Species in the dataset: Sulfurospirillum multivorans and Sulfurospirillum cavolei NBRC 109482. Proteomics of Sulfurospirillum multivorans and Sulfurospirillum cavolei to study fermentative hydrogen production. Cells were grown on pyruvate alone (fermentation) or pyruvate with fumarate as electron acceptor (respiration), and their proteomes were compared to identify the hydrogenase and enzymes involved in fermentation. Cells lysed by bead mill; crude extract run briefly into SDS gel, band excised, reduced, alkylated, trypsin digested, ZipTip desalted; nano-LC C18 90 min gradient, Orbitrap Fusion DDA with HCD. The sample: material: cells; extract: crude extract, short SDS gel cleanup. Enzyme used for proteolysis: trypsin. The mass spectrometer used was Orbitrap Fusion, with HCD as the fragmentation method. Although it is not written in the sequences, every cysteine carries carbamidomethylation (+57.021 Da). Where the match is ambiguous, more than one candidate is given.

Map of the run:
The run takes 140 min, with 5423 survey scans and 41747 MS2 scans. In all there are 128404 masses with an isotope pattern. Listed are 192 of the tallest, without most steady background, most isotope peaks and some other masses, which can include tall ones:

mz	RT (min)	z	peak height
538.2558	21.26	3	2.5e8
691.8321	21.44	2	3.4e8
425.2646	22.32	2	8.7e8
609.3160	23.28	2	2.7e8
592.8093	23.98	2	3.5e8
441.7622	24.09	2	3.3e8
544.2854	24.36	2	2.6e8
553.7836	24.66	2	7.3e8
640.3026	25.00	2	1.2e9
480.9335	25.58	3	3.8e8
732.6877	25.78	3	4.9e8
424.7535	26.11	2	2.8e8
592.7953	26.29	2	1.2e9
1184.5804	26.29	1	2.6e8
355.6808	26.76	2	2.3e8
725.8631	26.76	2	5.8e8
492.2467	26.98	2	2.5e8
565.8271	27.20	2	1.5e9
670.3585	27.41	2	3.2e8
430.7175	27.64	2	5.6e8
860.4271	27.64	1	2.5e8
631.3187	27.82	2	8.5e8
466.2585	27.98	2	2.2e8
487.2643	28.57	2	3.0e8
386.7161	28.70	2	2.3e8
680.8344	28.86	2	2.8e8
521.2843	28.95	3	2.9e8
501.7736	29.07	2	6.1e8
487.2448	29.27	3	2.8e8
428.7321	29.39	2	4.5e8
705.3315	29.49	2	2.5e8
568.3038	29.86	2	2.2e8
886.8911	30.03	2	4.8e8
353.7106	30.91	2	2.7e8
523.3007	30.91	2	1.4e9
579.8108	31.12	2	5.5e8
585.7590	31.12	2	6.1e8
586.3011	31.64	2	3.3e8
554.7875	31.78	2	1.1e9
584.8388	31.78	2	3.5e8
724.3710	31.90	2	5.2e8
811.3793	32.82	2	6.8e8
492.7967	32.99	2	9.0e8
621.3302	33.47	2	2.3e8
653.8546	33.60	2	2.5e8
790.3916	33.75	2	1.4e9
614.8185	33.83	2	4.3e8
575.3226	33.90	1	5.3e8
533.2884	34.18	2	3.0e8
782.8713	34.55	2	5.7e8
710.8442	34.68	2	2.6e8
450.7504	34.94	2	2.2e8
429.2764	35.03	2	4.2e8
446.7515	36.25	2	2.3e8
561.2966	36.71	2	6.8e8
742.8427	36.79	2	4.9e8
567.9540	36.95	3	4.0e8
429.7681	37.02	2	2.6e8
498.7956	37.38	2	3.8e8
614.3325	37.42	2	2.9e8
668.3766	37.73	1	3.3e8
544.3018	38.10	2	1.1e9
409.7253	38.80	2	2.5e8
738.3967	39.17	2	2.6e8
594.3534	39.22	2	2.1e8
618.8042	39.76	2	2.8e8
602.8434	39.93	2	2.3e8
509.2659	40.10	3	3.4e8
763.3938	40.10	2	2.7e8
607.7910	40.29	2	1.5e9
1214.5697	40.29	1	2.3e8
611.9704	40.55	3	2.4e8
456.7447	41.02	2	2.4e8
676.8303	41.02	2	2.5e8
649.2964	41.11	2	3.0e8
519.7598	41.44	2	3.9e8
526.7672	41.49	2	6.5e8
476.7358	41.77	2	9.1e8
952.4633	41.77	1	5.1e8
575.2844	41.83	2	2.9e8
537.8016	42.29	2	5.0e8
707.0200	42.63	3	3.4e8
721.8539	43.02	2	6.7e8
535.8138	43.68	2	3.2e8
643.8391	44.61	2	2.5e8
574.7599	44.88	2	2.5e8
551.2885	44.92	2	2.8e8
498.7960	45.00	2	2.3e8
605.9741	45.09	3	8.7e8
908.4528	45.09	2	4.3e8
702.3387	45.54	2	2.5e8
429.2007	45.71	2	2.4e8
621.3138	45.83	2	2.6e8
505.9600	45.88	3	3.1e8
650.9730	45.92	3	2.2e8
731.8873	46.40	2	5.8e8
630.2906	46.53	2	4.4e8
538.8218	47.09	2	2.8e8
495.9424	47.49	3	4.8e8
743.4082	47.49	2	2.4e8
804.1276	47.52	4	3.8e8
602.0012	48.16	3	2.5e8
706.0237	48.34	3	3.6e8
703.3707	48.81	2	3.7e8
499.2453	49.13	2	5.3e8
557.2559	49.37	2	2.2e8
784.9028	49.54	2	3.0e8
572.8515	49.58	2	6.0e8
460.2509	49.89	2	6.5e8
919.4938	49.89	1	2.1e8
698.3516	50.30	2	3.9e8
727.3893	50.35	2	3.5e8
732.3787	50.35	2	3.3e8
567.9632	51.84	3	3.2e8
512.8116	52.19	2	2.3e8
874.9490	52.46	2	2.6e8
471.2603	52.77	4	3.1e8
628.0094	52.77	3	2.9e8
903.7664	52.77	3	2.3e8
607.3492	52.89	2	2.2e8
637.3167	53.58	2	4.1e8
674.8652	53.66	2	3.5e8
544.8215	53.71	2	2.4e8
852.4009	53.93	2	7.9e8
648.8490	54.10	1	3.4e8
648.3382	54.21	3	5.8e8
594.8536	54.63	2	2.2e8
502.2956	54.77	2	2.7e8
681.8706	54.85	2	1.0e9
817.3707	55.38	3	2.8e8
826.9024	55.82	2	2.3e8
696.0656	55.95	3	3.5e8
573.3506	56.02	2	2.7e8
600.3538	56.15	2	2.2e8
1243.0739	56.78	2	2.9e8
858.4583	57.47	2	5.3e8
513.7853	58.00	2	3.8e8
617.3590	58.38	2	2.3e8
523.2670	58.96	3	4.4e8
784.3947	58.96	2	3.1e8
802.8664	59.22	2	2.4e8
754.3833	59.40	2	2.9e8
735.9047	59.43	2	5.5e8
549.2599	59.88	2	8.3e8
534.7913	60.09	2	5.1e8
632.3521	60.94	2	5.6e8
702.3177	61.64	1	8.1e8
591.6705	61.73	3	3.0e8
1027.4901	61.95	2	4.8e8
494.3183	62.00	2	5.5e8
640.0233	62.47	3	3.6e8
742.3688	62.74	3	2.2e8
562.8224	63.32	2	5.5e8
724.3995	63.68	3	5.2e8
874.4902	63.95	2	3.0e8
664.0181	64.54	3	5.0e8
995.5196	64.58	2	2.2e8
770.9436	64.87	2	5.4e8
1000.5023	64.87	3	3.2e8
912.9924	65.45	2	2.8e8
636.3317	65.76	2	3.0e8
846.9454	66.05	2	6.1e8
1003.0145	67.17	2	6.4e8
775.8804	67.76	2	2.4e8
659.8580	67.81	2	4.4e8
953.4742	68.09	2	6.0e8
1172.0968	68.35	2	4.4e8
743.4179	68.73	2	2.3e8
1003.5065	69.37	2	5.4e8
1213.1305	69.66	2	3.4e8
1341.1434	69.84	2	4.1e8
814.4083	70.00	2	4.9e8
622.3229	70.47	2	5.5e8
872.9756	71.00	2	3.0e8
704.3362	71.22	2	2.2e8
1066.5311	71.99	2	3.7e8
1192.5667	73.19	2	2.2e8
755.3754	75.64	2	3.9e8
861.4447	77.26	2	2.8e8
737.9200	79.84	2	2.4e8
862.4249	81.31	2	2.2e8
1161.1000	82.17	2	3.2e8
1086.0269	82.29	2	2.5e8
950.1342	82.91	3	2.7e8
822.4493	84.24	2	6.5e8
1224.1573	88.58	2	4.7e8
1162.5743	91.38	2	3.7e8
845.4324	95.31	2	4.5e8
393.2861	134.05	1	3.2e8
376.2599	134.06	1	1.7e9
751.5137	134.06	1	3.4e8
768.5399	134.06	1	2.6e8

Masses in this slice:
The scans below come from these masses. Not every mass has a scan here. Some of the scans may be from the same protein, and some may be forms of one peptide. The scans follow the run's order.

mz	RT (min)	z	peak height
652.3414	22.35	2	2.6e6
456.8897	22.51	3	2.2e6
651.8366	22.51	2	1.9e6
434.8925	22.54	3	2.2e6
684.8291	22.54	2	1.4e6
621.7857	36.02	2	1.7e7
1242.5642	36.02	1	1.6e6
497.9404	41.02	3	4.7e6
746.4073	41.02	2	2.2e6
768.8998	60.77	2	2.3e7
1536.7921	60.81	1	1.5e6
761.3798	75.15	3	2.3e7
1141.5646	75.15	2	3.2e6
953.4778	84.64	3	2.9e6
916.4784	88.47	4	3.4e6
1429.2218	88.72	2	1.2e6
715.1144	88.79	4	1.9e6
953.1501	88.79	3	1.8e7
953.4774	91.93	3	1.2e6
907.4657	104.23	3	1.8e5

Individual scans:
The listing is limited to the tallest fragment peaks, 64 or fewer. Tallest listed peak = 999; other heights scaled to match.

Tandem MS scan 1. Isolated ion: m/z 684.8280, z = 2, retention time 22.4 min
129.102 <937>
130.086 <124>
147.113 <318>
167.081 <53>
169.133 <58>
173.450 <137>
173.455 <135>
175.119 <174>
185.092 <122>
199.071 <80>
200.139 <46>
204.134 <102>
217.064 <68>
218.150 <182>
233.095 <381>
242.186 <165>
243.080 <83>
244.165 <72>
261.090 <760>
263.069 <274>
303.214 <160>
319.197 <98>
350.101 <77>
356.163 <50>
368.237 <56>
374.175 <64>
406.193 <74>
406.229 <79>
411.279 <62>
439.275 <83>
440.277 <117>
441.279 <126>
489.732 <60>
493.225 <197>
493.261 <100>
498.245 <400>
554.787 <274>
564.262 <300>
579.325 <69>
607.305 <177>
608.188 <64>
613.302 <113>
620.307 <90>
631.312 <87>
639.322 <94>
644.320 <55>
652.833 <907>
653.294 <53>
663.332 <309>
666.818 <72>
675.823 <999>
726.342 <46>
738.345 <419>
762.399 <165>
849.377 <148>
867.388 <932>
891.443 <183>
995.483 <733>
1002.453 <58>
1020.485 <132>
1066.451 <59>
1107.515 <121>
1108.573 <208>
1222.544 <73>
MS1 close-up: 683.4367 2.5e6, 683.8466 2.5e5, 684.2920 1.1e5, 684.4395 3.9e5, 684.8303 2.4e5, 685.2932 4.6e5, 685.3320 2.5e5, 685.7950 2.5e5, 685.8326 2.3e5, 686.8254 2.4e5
Ion assignments: {"y1": 147.11, "y2": 218.15, "y3": 319.20, "y4": 406.23, "y5": 493.26, "y6": 607.31, "y7": 738.35, "y8": 867.39, "y9": 995.48, "y9++": 498.25, "y10": 1108.57, "y10++": 554.79, "y11++": 620.31, "b2": 261.09, "b3": 374.18, "b5": 631.31, "b11": 1222.54, "y1-H2O": 129.10, "y1-NH3": 130.09, "y2-H2O": 200.14, "y8-H2O": 849.38, "y9-NH3++": 489.73, "b2-H2O": 243.08, "b3-H2O": 356.16, "b5-H2O": 613.30, "a2": 233.10, "prec-H2O++": 675.82, "int(IK)": 242.19}
Leading candidate: EMIKEMNSSTAK
Certainty: 99%
Close rivals: none found
From: Uncharacterized protein (SMUL_3239, A0AA86AP31)
Likely interfering peptide: M(+15.99)DSEEVVASSDGK (2+), giving y2 204.13, b2 263.07, b3 350.10, y4 406.19, y5 493.23, y6 564.26, b5 608.19, y7 663.33, y8 762.40, y9 891.44, y10 1020.49, y11 1107.52

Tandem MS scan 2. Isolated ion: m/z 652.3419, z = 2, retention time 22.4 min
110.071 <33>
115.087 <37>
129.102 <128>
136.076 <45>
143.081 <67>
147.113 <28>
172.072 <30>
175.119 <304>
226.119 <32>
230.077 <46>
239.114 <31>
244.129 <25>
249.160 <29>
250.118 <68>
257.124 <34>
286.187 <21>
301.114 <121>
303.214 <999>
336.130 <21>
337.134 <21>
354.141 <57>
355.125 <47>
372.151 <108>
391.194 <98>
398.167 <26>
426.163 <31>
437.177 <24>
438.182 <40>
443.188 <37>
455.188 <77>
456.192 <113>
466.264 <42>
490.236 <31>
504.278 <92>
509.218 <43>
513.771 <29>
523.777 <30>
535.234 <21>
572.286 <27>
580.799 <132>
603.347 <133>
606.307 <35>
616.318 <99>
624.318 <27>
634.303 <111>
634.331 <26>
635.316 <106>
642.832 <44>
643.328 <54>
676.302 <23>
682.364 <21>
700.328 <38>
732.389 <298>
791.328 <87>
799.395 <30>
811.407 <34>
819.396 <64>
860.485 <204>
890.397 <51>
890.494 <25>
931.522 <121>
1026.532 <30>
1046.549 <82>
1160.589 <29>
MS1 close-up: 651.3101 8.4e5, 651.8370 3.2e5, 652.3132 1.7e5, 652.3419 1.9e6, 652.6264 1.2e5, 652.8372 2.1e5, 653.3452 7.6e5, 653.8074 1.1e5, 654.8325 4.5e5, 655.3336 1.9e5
Ion assignments: {"y1": 175.12, "y3": 391.19, "y4": 504.28, "y5": 603.35, "y6": 732.39, "y7": 860.49, "y8": 931.52, "y8++": 466.26, "y9": 1046.55, "y9++": 523.78, "y10": 1160.59, "y10++": 580.80, "y11++": 616.32, "b2": 143.08, "b3": 257.12, "b4": 372.15, "b5": 443.19, "b7": 700.33, "b8": 799.40, "y10-NH3++": 572.29, "b3-H2O": 239.11, "b4-H2O": 354.14, "b4-NH3": 355.13, "b5-NH3": 426.16, "a2": 115.09, "prec-H2O++": 642.83, "prec-NH3++": 643.33, "int(ND)": 230.08, "int(AND)": 301.11}
Leading candidate: AANDAKEVISER selected as M+1
Certainty: 90%
Close rivals: none found
From: Uncharacterized protein (SMUL_3239, A0AA86AP31)

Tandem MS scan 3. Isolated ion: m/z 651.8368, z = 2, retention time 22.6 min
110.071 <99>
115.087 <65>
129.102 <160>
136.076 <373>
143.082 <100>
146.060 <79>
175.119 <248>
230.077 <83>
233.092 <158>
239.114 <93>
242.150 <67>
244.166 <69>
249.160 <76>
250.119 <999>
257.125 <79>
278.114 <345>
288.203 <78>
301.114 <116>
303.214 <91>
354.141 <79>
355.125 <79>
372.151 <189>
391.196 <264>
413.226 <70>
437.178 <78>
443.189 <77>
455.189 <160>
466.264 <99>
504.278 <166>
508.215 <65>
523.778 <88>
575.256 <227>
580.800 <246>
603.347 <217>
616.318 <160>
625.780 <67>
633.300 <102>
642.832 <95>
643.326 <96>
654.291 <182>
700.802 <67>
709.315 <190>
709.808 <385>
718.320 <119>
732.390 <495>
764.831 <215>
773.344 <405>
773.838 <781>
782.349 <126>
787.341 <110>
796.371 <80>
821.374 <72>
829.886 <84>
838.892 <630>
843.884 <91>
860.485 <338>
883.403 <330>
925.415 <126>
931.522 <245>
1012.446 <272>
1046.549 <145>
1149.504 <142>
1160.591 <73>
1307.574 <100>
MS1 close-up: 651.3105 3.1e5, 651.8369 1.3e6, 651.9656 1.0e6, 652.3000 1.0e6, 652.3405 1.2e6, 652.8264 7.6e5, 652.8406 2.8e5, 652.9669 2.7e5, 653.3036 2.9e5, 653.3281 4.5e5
Ion assignments: {"y1": 175.12, "y3": 391.20, "y4": 504.28, "y5": 603.35, "y6": 732.39, "y7": 860.49, "y8": 931.52, "y8++": 466.26, "y9": 1046.55, "y9++": 523.78, "y10": 1160.59, "y10++": 580.80, "y11++": 616.32, "b2": 143.08, "b3": 257.13, "b4": 372.15, "b5": 443.19, "b3-H2O": 239.11, "b4-H2O": 354.14, "b4-NH3": 355.13, "a2": 115.09, "prec-H2O++": 642.83, "prec-NH3++": 643.33, "int(AND)": 301.11}
Leading candidate: AANDAKEVISER
Certainty: 99%
Close rivals: none found
From: Uncharacterized protein (SMUL_3239, A0AA86AP31)

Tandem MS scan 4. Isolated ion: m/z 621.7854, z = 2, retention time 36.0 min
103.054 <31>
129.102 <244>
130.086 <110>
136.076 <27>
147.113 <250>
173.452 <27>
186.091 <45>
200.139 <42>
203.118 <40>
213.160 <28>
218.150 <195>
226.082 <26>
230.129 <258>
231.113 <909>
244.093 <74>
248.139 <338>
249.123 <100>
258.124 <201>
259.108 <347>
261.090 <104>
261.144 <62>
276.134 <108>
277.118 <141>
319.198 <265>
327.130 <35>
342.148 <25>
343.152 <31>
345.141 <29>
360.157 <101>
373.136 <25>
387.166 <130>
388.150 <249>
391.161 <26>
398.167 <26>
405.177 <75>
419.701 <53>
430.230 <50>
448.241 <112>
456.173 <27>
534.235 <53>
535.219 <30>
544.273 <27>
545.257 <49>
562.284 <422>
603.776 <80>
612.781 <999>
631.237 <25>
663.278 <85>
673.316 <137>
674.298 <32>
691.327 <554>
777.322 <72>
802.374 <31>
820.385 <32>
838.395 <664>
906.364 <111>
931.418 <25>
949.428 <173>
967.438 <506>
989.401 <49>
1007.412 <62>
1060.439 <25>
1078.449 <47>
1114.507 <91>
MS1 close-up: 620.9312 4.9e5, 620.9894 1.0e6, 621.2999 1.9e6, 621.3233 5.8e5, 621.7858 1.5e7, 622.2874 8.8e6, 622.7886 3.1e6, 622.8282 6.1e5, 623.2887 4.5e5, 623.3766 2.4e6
Ion assignments: {"y1": 147.11, "y2": 218.15, "y3": 319.20, "y4": 448.24, "y5": 562.28, "y6": 691.33, "y7": 838.40, "y7++": 419.70, "y8": 967.44, "y9": 1114.51, "b2": 276.13, "b3": 405.18, "y1-H2O": 129.10, "y1-NH3": 130.09, "y2-H2O": 200.14, "y4-H2O": 430.23, "y5-H2O": 544.27, "y5-NH3": 545.26, "y6-H2O": 673.32, "y6-NH3": 674.30, "y7-H2O": 820.39, "y8-H2O": 949.43, "b2-H2O": 258.12, "b2-NH3": 259.11, "b3-H2O": 387.17, "b3-NH3": 388.15, "b4-H2O": 534.24, "b4-NH3": 535.22, "b5-H2O": 663.28, "b6-H2O": 777.32, "b7-H2O": 906.36, "b8-H2O": 1007.41, "b9-H2O": 1078.45, "a2": 248.14, "prec-H2O++": 612.78, "int(EN-H2O)": 226.08, "int(EN)": 244.09, "int(FE-CO)": 249.12, "int(FE)": 277.12, "int(NET-H2O)": 327.13, "int(NET)": 345.14, "int(ENE)": 373.14, "int(FEN)": 391.16}
Leading candidate: QFEFENETAK
Certainty: 99%
Close rivals: none found
From: Uncharacterized protein (SMUL_3239, A0AA86AP31)

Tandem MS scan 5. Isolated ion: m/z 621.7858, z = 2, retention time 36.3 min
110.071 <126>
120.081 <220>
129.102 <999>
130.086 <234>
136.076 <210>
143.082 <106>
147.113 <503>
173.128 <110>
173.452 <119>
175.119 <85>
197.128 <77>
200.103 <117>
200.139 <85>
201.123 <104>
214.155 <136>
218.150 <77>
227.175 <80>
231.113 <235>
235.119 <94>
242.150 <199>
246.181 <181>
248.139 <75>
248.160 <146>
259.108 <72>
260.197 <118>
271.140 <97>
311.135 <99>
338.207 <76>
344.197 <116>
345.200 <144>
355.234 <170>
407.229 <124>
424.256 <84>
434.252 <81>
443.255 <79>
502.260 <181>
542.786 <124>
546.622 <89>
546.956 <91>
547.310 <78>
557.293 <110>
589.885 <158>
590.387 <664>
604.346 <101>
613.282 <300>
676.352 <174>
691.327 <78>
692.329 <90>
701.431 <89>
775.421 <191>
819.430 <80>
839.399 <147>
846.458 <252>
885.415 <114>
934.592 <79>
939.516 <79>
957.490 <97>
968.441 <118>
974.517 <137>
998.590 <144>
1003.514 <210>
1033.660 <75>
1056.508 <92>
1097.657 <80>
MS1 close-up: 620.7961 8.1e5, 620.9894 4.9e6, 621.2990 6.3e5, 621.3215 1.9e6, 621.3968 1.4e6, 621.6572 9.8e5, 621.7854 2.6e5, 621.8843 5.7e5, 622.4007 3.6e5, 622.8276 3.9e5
The same precursor as scan 4 and at about the same time. Recurring here: that scan's y1, y2 and y6.
Ion assignments: {"y1": 147.11, "y2": 218.15, "y6": 691.33, "y1-H2O": 129.10, "y1-NH3": 130.09, "y2-H2O": 200.14, "y2-NH3": 201.12, "b2-NH3": 259.11, "a2": 248.14, "prec-NH3++": 613.28, "F immonium": 120.08}
Leading candidate: QFEFENETAK
Certainty: 90%
Close rivals: none found
From: Uncharacterized protein (SMUL_3239, A0AA86AP31)

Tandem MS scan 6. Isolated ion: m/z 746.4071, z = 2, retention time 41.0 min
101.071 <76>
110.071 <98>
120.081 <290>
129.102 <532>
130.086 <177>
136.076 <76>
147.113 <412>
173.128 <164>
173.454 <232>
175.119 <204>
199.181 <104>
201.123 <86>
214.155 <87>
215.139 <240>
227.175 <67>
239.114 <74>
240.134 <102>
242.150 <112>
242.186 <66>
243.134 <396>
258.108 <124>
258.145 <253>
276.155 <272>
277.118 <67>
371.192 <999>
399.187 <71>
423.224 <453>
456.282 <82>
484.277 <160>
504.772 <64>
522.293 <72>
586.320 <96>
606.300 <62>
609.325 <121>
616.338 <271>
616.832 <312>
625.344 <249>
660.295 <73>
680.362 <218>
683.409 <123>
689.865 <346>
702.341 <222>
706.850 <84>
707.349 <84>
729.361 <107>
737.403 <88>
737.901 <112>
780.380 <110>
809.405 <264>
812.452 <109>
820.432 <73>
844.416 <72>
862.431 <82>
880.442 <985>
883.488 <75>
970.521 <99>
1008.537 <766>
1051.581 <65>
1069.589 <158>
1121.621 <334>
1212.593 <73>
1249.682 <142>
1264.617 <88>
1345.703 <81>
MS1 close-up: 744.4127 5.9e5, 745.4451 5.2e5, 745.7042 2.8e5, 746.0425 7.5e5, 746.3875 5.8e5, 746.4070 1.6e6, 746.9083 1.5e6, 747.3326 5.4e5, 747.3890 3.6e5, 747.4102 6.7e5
Ion assignments: {"y1": 147.11, "y2": 276.16, "y3": 423.22, "y4": 522.29, "y5": 609.33, "y6": 680.36, "y7": 809.41, "y8": 880.44, "y9": 1008.54, "y9++": 504.77, "y10": 1121.62, "y11": 1249.68, "y11++": 625.34, "y12++": 689.87, "b2": 243.13, "b3": 371.19, "b4": 484.28, "b6": 683.41, "b7": 812.45, "b8": 883.49, "b9": 970.52, "b10": 1069.59, "b12": 1345.70, "y1-H2O": 129.10, "y1-NH3": 130.09, "y2-H2O": 258.15, "y8-H2O": 862.43, "y11-H2O++": 616.34, "y11-NH3++": 616.83, "b10-H2O": 1051.58, "a2": 215.14, "a4": 456.28, "prec-H2O++": 737.40, "int(QL-CO)": 214.16, "int(QL)": 242.15, "int(LK)": 242.19, "int(EQ)": 258.11, "int(FE)": 277.12, "Q immonium": 101.07, "F immonium": 120.08, "prec-H2O++ iso1": 737.90}
Leading candidate: IEQLKAEASVFEK
Certainty: 99%
Close rivals: none found
From: Uncharacterized protein (SMUL_3239, A0AA86AP31)

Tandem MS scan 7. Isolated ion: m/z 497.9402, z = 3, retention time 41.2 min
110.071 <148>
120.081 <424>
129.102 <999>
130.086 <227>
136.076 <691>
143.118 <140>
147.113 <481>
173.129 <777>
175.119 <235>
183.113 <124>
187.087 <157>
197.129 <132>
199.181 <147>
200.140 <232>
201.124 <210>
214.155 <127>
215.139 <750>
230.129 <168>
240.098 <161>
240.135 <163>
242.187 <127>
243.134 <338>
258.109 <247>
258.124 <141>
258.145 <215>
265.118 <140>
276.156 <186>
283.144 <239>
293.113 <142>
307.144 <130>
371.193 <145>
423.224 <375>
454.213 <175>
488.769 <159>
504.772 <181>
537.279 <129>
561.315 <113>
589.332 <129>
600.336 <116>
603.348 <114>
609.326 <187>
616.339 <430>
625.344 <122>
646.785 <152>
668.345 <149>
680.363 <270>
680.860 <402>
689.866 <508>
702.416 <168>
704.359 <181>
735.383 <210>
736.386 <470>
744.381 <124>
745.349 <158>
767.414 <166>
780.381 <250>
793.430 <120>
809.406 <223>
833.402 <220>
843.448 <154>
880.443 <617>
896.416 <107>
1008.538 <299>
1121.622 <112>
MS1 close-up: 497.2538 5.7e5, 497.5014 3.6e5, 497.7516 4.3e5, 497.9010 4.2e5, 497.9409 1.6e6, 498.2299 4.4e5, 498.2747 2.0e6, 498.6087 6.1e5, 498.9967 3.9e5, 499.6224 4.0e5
The same neutral mass as scan 6, at another charge and at about the same time. Recurring here: scan 6's y6, y7, y8, y9, y9++, y10, y11++ and y12++.
Ion assignments: {"y1": 147.11, "y2": 276.16, "y3": 423.22, "y5": 609.33, "y6": 680.36, "y7": 809.41, "y8": 880.44, "y9": 1008.54, "y9++": 504.77, "y10": 1121.62, "y10++": 561.32, "y11++": 625.34, "y12++": 689.87, "b2": 243.13, "b3": 371.19, "y1-H2O": 129.10, "y1-NH3": 130.09, "y2-H2O": 258.15, "y11-H2O++": 616.34, "y12-H2O++": 680.86, "a2": 215.14, "int(KA)": 200.14, "int(EQ-H2O)": 240.10, "int(LK)": 242.19, "int(EQ)": 258.11, "F immonium": 120.08}
Leading candidate: IEQLKAEASVFEK
Certainty: 99%
Close rivals: none found
From: Uncharacterized protein (SMUL_3239, A0AA86AP31)

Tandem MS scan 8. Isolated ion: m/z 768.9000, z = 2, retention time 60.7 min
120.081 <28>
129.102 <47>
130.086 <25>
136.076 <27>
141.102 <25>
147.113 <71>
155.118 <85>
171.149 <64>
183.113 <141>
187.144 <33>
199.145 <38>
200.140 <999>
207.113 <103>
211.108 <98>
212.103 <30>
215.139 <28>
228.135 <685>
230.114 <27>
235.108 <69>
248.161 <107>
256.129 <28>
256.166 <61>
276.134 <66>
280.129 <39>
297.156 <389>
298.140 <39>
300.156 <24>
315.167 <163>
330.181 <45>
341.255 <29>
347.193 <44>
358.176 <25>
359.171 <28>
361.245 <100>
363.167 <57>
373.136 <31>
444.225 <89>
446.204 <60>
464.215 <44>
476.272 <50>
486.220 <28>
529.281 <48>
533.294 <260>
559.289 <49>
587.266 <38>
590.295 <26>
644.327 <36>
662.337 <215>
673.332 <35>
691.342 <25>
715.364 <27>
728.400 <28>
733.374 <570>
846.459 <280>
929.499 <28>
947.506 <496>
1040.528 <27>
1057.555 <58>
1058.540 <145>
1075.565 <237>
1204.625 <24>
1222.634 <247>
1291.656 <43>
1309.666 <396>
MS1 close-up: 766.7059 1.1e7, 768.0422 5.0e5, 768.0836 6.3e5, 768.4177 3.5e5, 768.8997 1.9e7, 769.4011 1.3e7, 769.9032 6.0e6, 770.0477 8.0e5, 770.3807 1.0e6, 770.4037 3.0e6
Ion assignments: {"y1": 147.11, "y2": 248.16, "y3": 361.25, "y4": 476.27, "y5": 533.29, "y6": 662.34, "y7": 733.37, "y8": 846.46, "y9": 947.51, "y10": 1075.57, "y11": 1222.63, "y12": 1309.67, "b2": 228.14, "b3": 315.17, "b5": 590.30, "b6": 691.34, "y1-H2O": 129.10, "y1-NH3": 130.09, "y6-H2O": 644.33, "y7-H2O": 715.36, "y9-H2O": 929.50, "y10-H2O": 1057.56, "y10-NH3": 1058.54, "y10-H2O++": 529.28, "y11-H2O": 1204.63, "y12-H2O": 1291.66, "b2-NH3": 211.11, "b3-H2O": 297.16, "b3-NH3": 298.14, "b4-H2O": 444.23, "b6-H2O": 673.33, "a2": 200.14, "int(TI-CO)": 187.14, "int(SF-CO)": 207.11, "int(QT-H2O)": 212.10, "int(TI)": 215.14, "int(QT)": 230.11, "int(SF)": 235.11, "int(FQ)": 276.13, "int(SFQ)": 363.17, "int(AEGD)": 373.14, "int(SFQT)": 464.22, "F immonium": 120.08}
Leading candidate: NLSFQTIAEGDLTK
Certainty: 99%
Close rivals: none found
From: Uncharacterized protein (SMUL_3239, A0AA86AP31)

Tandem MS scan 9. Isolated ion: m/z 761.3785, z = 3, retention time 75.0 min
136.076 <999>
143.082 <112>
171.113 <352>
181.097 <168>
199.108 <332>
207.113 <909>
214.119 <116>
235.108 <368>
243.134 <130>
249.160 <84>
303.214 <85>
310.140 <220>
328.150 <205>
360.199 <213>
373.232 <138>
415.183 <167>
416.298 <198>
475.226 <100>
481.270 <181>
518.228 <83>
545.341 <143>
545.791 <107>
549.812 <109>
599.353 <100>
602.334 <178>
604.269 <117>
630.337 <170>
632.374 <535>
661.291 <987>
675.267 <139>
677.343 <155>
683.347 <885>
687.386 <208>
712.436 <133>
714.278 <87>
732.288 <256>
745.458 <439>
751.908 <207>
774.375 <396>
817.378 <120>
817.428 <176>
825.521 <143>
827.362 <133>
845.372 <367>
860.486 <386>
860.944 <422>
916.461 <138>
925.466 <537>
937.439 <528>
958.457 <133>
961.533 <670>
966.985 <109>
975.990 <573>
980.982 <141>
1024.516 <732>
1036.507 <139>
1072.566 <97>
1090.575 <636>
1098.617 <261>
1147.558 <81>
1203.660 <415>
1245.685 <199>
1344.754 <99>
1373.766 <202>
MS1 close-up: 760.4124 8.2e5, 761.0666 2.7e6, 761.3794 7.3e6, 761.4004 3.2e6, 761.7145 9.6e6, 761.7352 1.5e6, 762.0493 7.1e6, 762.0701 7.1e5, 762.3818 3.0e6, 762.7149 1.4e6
Ion assignments: {"y2": 303.21, "y3": 416.30, "y4": 545.34, "y5": 632.37, "y6": 745.46, "y6++": 373.23, "y7": 860.49, "y8": 961.53, "y8++": 481.27, "y9": 1090.58, "y9++": 545.79, "y10": 1203.66, "y10++": 602.33, "y12": 1373.77, "y12++": 687.39, "y13++": 751.91, "y14++": 817.43, "y15++": 860.94, "y16++": 925.47, "y17++": 975.99, "y18++": 1024.52, "y18+++": 683.35, "b2": 235.11, "y9-H2O": 1072.57, "y16-H2O++": 916.46, "y17-H2O++": 966.99, "a2": 207.11, "int(GL)": 171.11, "int(PT-H2O)": 181.10, "int(PT)": 199.11, "int(LE)": 243.13, "int(PTE-H2O)": 310.14, "int(PTE)": 328.15, "int(PTES)": 415.18, "int(PTESME)": 675.27, "Y immonium": 136.08}
Leading candidate: YAPTESMEGLLETDLSELRK
Certainty: 99%
Close rivals: none found
From: Uncharacterized protein (SMUL_3239, A0AA86AP31)
Likely interfering peptide: KGLSNVILSEGFVYLGEDQGR (3+), giving y3 360.20, y4 475.23, b6 599.35, y5 604.27, y6 661.29, b7 712.44, y7 774.38, b8 825.52, y8 937.44, y9 1036.51, b11 1098.62, b12 1245.69, b13 1344.75

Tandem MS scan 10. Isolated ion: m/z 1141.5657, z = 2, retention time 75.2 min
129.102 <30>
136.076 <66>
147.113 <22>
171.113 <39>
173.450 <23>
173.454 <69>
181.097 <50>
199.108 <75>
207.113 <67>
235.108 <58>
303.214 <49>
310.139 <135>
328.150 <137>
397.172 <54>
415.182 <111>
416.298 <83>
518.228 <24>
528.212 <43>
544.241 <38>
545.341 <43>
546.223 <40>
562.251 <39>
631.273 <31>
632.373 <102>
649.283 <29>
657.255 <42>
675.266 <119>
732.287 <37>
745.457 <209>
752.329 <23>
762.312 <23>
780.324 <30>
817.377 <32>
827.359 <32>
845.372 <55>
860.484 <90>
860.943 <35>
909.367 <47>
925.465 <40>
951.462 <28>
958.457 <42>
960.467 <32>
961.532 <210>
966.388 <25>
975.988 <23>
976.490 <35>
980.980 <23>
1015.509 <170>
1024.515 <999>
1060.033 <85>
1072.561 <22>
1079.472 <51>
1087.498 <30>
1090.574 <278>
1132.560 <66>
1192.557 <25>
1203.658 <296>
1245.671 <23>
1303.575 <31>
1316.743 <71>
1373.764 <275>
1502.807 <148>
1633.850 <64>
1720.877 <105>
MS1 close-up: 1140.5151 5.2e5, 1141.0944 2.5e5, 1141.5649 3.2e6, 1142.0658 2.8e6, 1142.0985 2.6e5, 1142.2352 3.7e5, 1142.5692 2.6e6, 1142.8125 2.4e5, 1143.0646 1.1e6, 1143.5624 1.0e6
The same neutral mass as scan 9, in a different charge state and at about the same time. The peaks in common include scan 9's y8, y9, y10, y12, y15++, y16++, y17++ and y18++.
Ion assignments: {"y1": 147.11, "y2": 303.21, "y3": 416.30, "y4": 545.34, "y5": 632.37, "y6": 745.46, "y7": 860.48, "y8": 961.53, "y9": 1090.57, "y10": 1203.66, "y11": 1316.74, "y12": 1373.76, "y13": 1502.81, "y14": 1633.85, "y15": 1720.88, "y15++": 860.94, "y16++": 925.47, "y17++": 975.99, "y18++": 1024.52, "y19++": 1060.03, "b2": 235.11, "b5": 562.25, "b6": 649.28, "b7": 780.32, "b8": 909.37, "b9": 966.39, "b10": 1079.47, "b11": 1192.56, "y1-H2O": 129.10, "y9-H2O": 1072.56, "y18-H2O++": 1015.51, "b5-H2O": 544.24, "b6-H2O": 631.27, "b7-H2O": 762.31, "a2": 207.11, "a7": 752.33, "prec-H2O++": 1132.56, "int(GL)": 171.11, "int(PT-H2O)": 181.10, "int(PT)": 199.11, "int(PTE-H2O)": 310.14, "int(PTE)": 328.15, "int(PTES)": 415.18, "int(PTESM)": 546.22, "int(PTESME)": 675.27, "Y immonium": 136.08, "y17++ iso1": 976.49}
Leading candidate: YAPTESMEGLLETDLSELRK
Certainty: 99%
Close rivals: none found
From: Uncharacterized protein (SMUL_3239, A0AA86AP31)

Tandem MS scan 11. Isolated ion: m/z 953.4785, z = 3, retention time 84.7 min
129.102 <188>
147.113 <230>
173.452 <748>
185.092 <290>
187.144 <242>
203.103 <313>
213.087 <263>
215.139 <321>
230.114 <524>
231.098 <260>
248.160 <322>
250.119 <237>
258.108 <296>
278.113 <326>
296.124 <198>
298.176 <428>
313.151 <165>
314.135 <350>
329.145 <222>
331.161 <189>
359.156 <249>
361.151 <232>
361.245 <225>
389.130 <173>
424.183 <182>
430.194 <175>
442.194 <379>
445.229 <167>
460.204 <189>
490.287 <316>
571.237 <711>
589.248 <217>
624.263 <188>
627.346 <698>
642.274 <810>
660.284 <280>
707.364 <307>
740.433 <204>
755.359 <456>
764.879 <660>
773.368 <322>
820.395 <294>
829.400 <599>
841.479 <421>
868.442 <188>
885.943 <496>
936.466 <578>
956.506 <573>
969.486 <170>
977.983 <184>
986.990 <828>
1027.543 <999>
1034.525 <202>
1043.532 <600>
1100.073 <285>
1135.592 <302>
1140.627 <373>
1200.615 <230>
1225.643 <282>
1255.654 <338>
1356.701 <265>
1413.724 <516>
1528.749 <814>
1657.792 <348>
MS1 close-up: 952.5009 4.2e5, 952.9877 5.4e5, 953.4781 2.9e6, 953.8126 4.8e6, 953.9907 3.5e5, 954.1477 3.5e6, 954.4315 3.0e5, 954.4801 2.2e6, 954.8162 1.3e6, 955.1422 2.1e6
Ion assignments: {"y1": 147.11, "y2": 248.16, "y3": 361.25, "y4": 490.29, "y5": 627.35, "y6": 740.43, "y7": 841.48, "y8": 956.51, "y9": 1027.54, "y10": 1140.63, "y11": 1255.65, "y12": 1356.70, "y13": 1413.72, "y13++": 707.36, "y14": 1528.75, "y14++": 764.88, "y15": 1657.79, "y15++": 829.40, "y16++": 885.94, "y17++": 936.47, "y18++": 986.99, "y19++": 1043.53, "y20++": 1100.07, "y21++": 1135.59, "b2": 231.10, "b4": 460.20, "b5": 589.25, "b6": 660.28, "b7": 773.37, "y1-H2O": 129.10, "y15-H2O++": 820.40, "y18-H2O++": 977.98, "y19-H2O++": 1034.53, "b2-H2O": 213.09, "b3-H2O": 314.14, "b4-H2O": 442.19, "b5-H2O": 571.24, "b6-H2O": 642.27, "b7-H2O": 755.36, "b8-H2O": 868.44, "b9-H2O": 969.49, "a2": 203.10, "int(LT-CO)": 187.14, "int(LT)": 215.14, "int(TQ)": 230.11, "int(QE)": 258.11, "int(TTQ-H2O)": 313.15, "int(QEA)": 329.15, "int(TTQ)": 331.16, "int(TQE)": 359.16, "int(N(+0.98)GTD)": 389.13, "int(TQEA)": 430.19, "int(TTLE)": 445.23}
Leading candidate: ETTQEALLTTLEN(+0.98)GTDIADTIHEITK
Certainty: 99%
Close rivals: none found
From: Uncharacterized protein (SMUL_3239, A0AA86AP31)

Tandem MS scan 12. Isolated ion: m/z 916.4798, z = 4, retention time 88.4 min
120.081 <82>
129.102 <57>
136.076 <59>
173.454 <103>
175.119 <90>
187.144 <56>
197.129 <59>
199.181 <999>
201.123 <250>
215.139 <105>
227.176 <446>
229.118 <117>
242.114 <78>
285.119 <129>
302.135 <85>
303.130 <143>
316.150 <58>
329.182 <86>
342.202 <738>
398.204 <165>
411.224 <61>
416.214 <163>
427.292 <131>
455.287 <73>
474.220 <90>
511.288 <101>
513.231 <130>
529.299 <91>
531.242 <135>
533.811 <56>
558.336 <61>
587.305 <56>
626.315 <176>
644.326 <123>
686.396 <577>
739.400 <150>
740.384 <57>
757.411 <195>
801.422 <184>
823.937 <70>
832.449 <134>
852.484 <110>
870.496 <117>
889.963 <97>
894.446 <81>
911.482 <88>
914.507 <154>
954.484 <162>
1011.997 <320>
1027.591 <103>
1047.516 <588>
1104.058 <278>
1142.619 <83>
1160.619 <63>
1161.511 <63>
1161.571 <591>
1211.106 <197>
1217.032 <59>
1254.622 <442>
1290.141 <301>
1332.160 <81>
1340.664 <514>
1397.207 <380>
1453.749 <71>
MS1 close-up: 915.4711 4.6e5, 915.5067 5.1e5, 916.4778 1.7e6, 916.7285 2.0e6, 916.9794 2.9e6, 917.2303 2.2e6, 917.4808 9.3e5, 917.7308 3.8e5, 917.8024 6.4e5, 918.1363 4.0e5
Ion assignments: {"y1": 175.12, "y5": 558.34, "y7": 686.40, "y8": 801.42, "y9": 914.51, "y10": 1027.59, "y11": 1142.62, "y16++": 832.45, "y17++": 889.96, "y18++": 954.48, "y19++": 1012.00, "y20++": 1047.52, "y21++": 1104.06, "y23++": 1211.11, "y24++": 1254.62, "y25++": 1290.14, "y26++": 1340.66, "y27++": 1397.21, "y28++": 1453.75, "b2": 227.18, "b3": 342.20, "b4": 455.29, "b7": 757.41, "b8": 870.50, "b22++": 1161.57, "y16-NH3++": 823.94, "y26-NH3++": 1332.16, "b7-H2O": 739.40, "b7-NH3": 740.38, "b8-H2O": 852.48, "a2": 199.18, "a4": 427.29, "int(TI-CO)": 187.14, "int(TI-H2O)": 197.13, "int(IS)": 201.12, "int(TI)": 215.14, "int(ID)": 229.12, "int(SNT-H2O)": 285.12, "int(SVD)": 302.14, "int(SNT)": 303.13, "int(DIS)": 316.15, "int(NTI)": 329.18, "int(ISNT)": 416.21}
Leading candidate: IIDISNTIITASVDIADEDQGHAKDILDGAINGVR
Certainty: 99%
Close rivals: none found
From: Uncharacterized protein (SMUL_3239, A0AA86AP31)

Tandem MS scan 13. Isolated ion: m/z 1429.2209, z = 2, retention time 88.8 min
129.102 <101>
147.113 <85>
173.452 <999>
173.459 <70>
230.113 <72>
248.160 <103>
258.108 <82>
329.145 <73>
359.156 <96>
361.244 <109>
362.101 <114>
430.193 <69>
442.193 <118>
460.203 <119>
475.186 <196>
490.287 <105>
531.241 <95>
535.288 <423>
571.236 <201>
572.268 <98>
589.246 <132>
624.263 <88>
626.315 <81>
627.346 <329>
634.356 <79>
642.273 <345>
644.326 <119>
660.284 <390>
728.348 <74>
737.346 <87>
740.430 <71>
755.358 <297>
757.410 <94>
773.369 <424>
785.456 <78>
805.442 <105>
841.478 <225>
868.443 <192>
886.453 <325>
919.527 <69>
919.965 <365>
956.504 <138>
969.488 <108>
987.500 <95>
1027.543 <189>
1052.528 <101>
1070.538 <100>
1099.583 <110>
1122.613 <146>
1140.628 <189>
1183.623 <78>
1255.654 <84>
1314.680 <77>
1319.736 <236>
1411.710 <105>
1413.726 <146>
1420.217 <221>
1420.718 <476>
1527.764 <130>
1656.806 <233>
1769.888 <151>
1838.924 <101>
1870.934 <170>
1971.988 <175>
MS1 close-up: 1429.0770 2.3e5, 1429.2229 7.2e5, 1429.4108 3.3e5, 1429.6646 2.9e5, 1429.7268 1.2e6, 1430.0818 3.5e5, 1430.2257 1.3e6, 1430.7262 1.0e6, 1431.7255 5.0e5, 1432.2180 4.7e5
Against scan 11, the neutral mass is about 0.99 Da lighter. The peaks in common include scan 11's y5, y6, y7, y8, y9, y10, y11 and y13. Moved by the same mass, divided by the ion's charge: that scan's y14 to 1527.76, y15 to 1656.81, y20++ to 1099.58.
Ion assignments: {"y1": 147.11, "y2": 248.16, "y3": 361.24, "y4": 490.29, "y5": 627.35, "y6": 740.43, "y7": 841.48, "y8": 956.50, "y9": 1027.54, "y10": 1140.63, "y11": 1255.65, "y13": 1413.73, "y14": 1527.76, "y15": 1656.81, "y16": 1769.89, "y17": 1870.93, "y18": 1971.99, "y20++": 1099.58, "b4": 460.20, "b5": 589.25, "b6": 660.28, "b7": 773.37, "b8": 886.45, "b9": 987.50, "y1-H2O": 129.10, "y10-H2O": 1122.61, "b4-H2O": 442.19, "b5-H2O": 571.24, "b6-H2O": 642.27, "b7-H2O": 755.36, "b8-H2O": 868.44, "b9-H2O": 969.49, "b10-H2O": 1070.54, "b11-H2O": 1183.62, "prec-H2O++": 1420.22, "prec-NH3++": 1420.72, "int(TQ)": 230.11, "int(QE)": 258.11, "int(QEA)": 329.15, "int(TQE)": 359.16, "int(TQEA)": 430.19}
Leading candidate: ETTQEALLTTLENGTDIADTIHEITK
Certainty: 99%
Close rivals: none found
From: Uncharacterized protein (SMUL_3239, A0AA86AP31)

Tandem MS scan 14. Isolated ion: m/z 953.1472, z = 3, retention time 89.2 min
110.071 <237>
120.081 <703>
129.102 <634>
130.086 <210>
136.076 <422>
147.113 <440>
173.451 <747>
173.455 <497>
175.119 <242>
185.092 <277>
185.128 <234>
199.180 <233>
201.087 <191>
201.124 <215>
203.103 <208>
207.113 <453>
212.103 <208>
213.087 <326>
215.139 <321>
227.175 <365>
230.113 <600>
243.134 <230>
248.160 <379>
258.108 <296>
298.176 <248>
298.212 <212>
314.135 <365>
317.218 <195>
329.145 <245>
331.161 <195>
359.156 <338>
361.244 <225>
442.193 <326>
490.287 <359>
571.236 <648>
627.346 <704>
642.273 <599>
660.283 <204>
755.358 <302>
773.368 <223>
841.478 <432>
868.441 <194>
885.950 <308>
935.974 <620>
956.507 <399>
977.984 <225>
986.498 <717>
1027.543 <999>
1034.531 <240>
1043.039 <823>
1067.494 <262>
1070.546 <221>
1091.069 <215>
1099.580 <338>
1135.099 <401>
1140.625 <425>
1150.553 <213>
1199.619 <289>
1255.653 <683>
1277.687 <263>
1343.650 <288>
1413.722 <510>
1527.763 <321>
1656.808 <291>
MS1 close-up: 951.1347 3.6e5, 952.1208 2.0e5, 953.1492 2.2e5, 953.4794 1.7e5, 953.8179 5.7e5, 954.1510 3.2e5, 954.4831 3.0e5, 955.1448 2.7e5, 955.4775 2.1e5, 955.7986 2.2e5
The same neutral mass as scan 13, in a different charge state and at about the same time. Shared peaks include scan 13's y8, y9, y10, y11, y13, y14, y15 and y20++.
Ion assignments: {"y1": 147.11, "y2": 248.16, "y3": 361.24, "y4": 490.29, "y5": 627.35, "y7": 841.48, "y8": 956.51, "y9": 1027.54, "y10": 1140.63, "y11": 1255.65, "y13": 1413.72, "y14": 1527.76, "y15": 1656.81, "y17++": 935.97, "y18++": 986.50, "y19++": 1043.04, "y20++": 1099.58, "y21++": 1135.10, "y22++": 1199.62, "b6": 660.28, "b7": 773.37, "y1-H2O": 129.10, "y1-NH3": 130.09, "y18-NH3++": 977.98, "y19-NH3++": 1034.53, "y20-NH3++": 1091.07, "b2-H2O": 213.09, "b3-H2O": 314.14, "b4-H2O": 442.19, "b5-H2O": 571.24, "b6-H2O": 642.27, "b7-H2O": 755.36, "b8-H2O": 868.44, "b10-H2O": 1070.55, "a2": 203.10, "int(AL)": 185.13, "int(LL-CO)": 199.18, "int(EA)": 201.09, "int(TQ-H2O)": 212.10, "int(LT)": 215.14, "int(LL)": 227.18, "int(TQ)": 230.11, "int(LE)": 243.13, "int(QE)": 258.11, "int(ALL)": 298.21, "int(QEA)": 329.15, "int(TTQ)": 331.16, "int(TQE)": 359.16, "H immonium": 110.07}
Leading candidate: ETTQEALLTTLENGTDIADTIHEITK
Certainty: 99%
Close rivals: none found
From: Uncharacterized protein (SMUL_3239, A0AA86AP31)

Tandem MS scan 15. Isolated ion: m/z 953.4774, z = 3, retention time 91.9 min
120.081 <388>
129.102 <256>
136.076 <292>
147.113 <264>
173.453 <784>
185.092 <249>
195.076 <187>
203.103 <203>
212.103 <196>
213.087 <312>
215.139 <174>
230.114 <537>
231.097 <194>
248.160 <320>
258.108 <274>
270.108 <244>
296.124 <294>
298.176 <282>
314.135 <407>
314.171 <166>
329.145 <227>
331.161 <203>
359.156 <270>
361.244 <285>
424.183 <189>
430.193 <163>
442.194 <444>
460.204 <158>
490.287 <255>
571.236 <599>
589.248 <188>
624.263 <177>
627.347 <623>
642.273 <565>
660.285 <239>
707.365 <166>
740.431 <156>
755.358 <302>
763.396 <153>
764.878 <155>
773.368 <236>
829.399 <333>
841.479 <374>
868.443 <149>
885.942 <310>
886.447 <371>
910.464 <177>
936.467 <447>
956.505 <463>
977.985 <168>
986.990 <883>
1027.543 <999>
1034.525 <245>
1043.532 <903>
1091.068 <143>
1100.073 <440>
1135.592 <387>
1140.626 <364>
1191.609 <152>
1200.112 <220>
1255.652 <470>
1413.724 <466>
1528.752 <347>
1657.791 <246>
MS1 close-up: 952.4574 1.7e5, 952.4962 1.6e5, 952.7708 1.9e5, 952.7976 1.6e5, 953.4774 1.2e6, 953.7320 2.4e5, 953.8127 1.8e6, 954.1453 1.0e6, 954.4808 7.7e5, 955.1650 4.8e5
Same precursor as scan 11, but 7 min later. The peaks in common include that scan's y15, y15++, y16++, y17++, y18++, y19++, y20++ and y21++.
Ion assignments: {"y1": 147.11, "y2": 248.16, "y3": 361.24, "y4": 490.29, "y5": 627.35, "y6": 740.43, "y7": 841.48, "y8": 956.51, "y9": 1027.54, "y10": 1140.63, "y11": 1255.65, "y13": 1413.72, "y13++": 707.37, "y14": 1528.75, "y14++": 764.88, "y15": 1657.79, "y15++": 829.40, "y16++": 885.94, "y17++": 936.47, "y18++": 986.99, "y19++": 1043.53, "y20++": 1100.07, "y21++": 1135.59, "y22++": 1200.11, "y25+++": 910.46, "b2": 231.10, "b4": 460.20, "b5": 589.25, "b6": 660.29, "b7": 773.37, "b8": 886.45, "y1-H2O": 129.10, "y18-H2O++": 977.99, "y19-H2O++": 1034.53, "y20-H2O++": 1091.07, "y22-NH3++": 1191.61, "b2-H2O": 213.09, "b3-H2O": 314.14, "b4-H2O": 442.19, "b5-H2O": 571.24, "b6-H2O": 642.27, "b7-H2O": 755.36, "b8-H2O": 868.44, "a2": 203.10, "int(TQ-H2O)": 212.10, "int(LT)": 215.14, "int(TQ)": 230.11, "int(QE)": 258.11, "int(EAL)": 314.17, "int(QEA)": 329.15, "int(TTQ)": 331.16, "int(TQE)": 359.16, "int(TQEA)": 430.19}
Leading candidate: ETTQEALLTTLEN(+0.98)GTDIADTIHEITK
Certainty: 99%
Close rivals: none found
From: Uncharacterized protein (SMUL_3239, A0AA86AP31)

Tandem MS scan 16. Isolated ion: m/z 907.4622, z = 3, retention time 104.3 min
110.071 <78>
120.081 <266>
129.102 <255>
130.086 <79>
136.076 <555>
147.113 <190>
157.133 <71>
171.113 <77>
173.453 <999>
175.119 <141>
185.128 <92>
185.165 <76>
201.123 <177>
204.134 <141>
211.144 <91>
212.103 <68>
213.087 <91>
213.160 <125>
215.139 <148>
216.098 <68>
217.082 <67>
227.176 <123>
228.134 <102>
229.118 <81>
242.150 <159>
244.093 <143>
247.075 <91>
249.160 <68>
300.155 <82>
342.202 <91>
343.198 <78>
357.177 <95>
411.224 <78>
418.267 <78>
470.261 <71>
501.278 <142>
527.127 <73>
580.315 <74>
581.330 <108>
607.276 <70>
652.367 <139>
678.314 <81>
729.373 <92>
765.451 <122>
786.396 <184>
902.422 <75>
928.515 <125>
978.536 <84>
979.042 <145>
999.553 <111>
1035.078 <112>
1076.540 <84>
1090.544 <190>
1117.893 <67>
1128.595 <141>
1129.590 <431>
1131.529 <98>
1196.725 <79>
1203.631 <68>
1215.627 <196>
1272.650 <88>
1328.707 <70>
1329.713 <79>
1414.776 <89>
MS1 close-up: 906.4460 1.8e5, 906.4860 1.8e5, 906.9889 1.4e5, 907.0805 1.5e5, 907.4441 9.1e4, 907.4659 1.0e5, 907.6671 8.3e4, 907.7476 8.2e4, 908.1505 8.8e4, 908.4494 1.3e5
Ion assignments: {"y1": 147.11, "y19++": 978.54, "y20++": 1035.08, "b2": 247.08, "b16++": 902.42, "y1-H2O": 129.10, "y1-NH3": 130.09, "H immonium": 110.07, "F immonium": 120.08, "y19++ iso1": 979.04}
Leading candidate: MDEQ(+0.98)FITLLEVTASHSEGISASLIK
Certainty: 55%
Close rivals: none found
From: Uncharacterized protein (SMUL_3239, A0AA86AP31), if the peptide is right

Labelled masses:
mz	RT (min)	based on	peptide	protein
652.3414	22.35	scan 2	AANDAKEVISER selected as M+1	Uncharacterized protein (A0AA86AP31)
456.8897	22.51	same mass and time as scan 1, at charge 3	EMIKEMNSSTAK	Uncharacterized protein (A0AA86AP31)
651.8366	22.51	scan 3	AANDAKEVISER	Uncharacterized protein (A0AA86AP31)
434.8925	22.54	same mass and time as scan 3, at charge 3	AANDAKEVISER	Uncharacterized protein (A0AA86AP31)
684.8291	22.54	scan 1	EMIKEMNSSTAK	Uncharacterized protein (A0AA86AP31)
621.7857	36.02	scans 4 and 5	QFEFENETAK	Uncharacterized protein (A0AA86AP31)
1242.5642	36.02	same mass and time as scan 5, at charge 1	QFEFENETAK	Uncharacterized protein (A0AA86AP31)
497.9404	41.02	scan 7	IEQLKAEASVFEK	Uncharacterized protein (A0AA86AP31)
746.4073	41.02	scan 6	IEQLKAEASVFEK	Uncharacterized protein (A0AA86AP31)
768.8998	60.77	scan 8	NLSFQTIAEGDLTK	Uncharacterized protein (A0AA86AP31)
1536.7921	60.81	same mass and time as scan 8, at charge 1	NLSFQTIAEGDLTK	Uncharacterized protein (A0AA86AP31)
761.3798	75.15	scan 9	YAPTESMEGLLETDLSELRK	Uncharacterized protein (A0AA86AP31)
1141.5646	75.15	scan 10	YAPTESMEGLLETDLSELRK	Uncharacterized protein (A0AA86AP31)
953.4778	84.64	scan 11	ETTQEALLTTLEN(+0.98)GTDIADTIHEITK	Uncharacterized protein (A0AA86AP31)
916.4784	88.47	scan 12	IIDISNTIITASVDIADEDQGHAKDILDGAINGVR	Uncharacterized protein (A0AA86AP31)
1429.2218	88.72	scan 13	ETTQEALLTTLENGTDIADTIHEITK	Uncharacterized protein (A0AA86AP31)
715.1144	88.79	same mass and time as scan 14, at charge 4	ETTQEALLTTLENGTDIADTIHEITK	Uncharacterized protein (A0AA86AP31)
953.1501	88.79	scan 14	ETTQEALLTTLENGTDIADTIHEITK	Uncharacterized protein (A0AA86AP31)
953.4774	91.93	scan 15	ETTQEALLTTLEN(+0.98)GTDIADTIHEITK	Uncharacterized protein (A0AA86AP31)
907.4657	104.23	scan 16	MDEQ(+0.98)FITLLEVTASHSEGISASLIK (uncertain)	Uncharacterized protein (A0AA86AP31), if the peptide is right

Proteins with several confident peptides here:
- Scans 1, 2, 3, 4, 5, 6, 7, 8, 9, 10, 11, 12, 13, 14 and 15: 8 peptides of Uncharacterized protein (SMUL_3239, A0AA86AP31). These scans cover residues 158-197, 200-234, 250-269, 299-310, 314-338 and 371-380 of its 417 residues. Scan 16 may belong here too.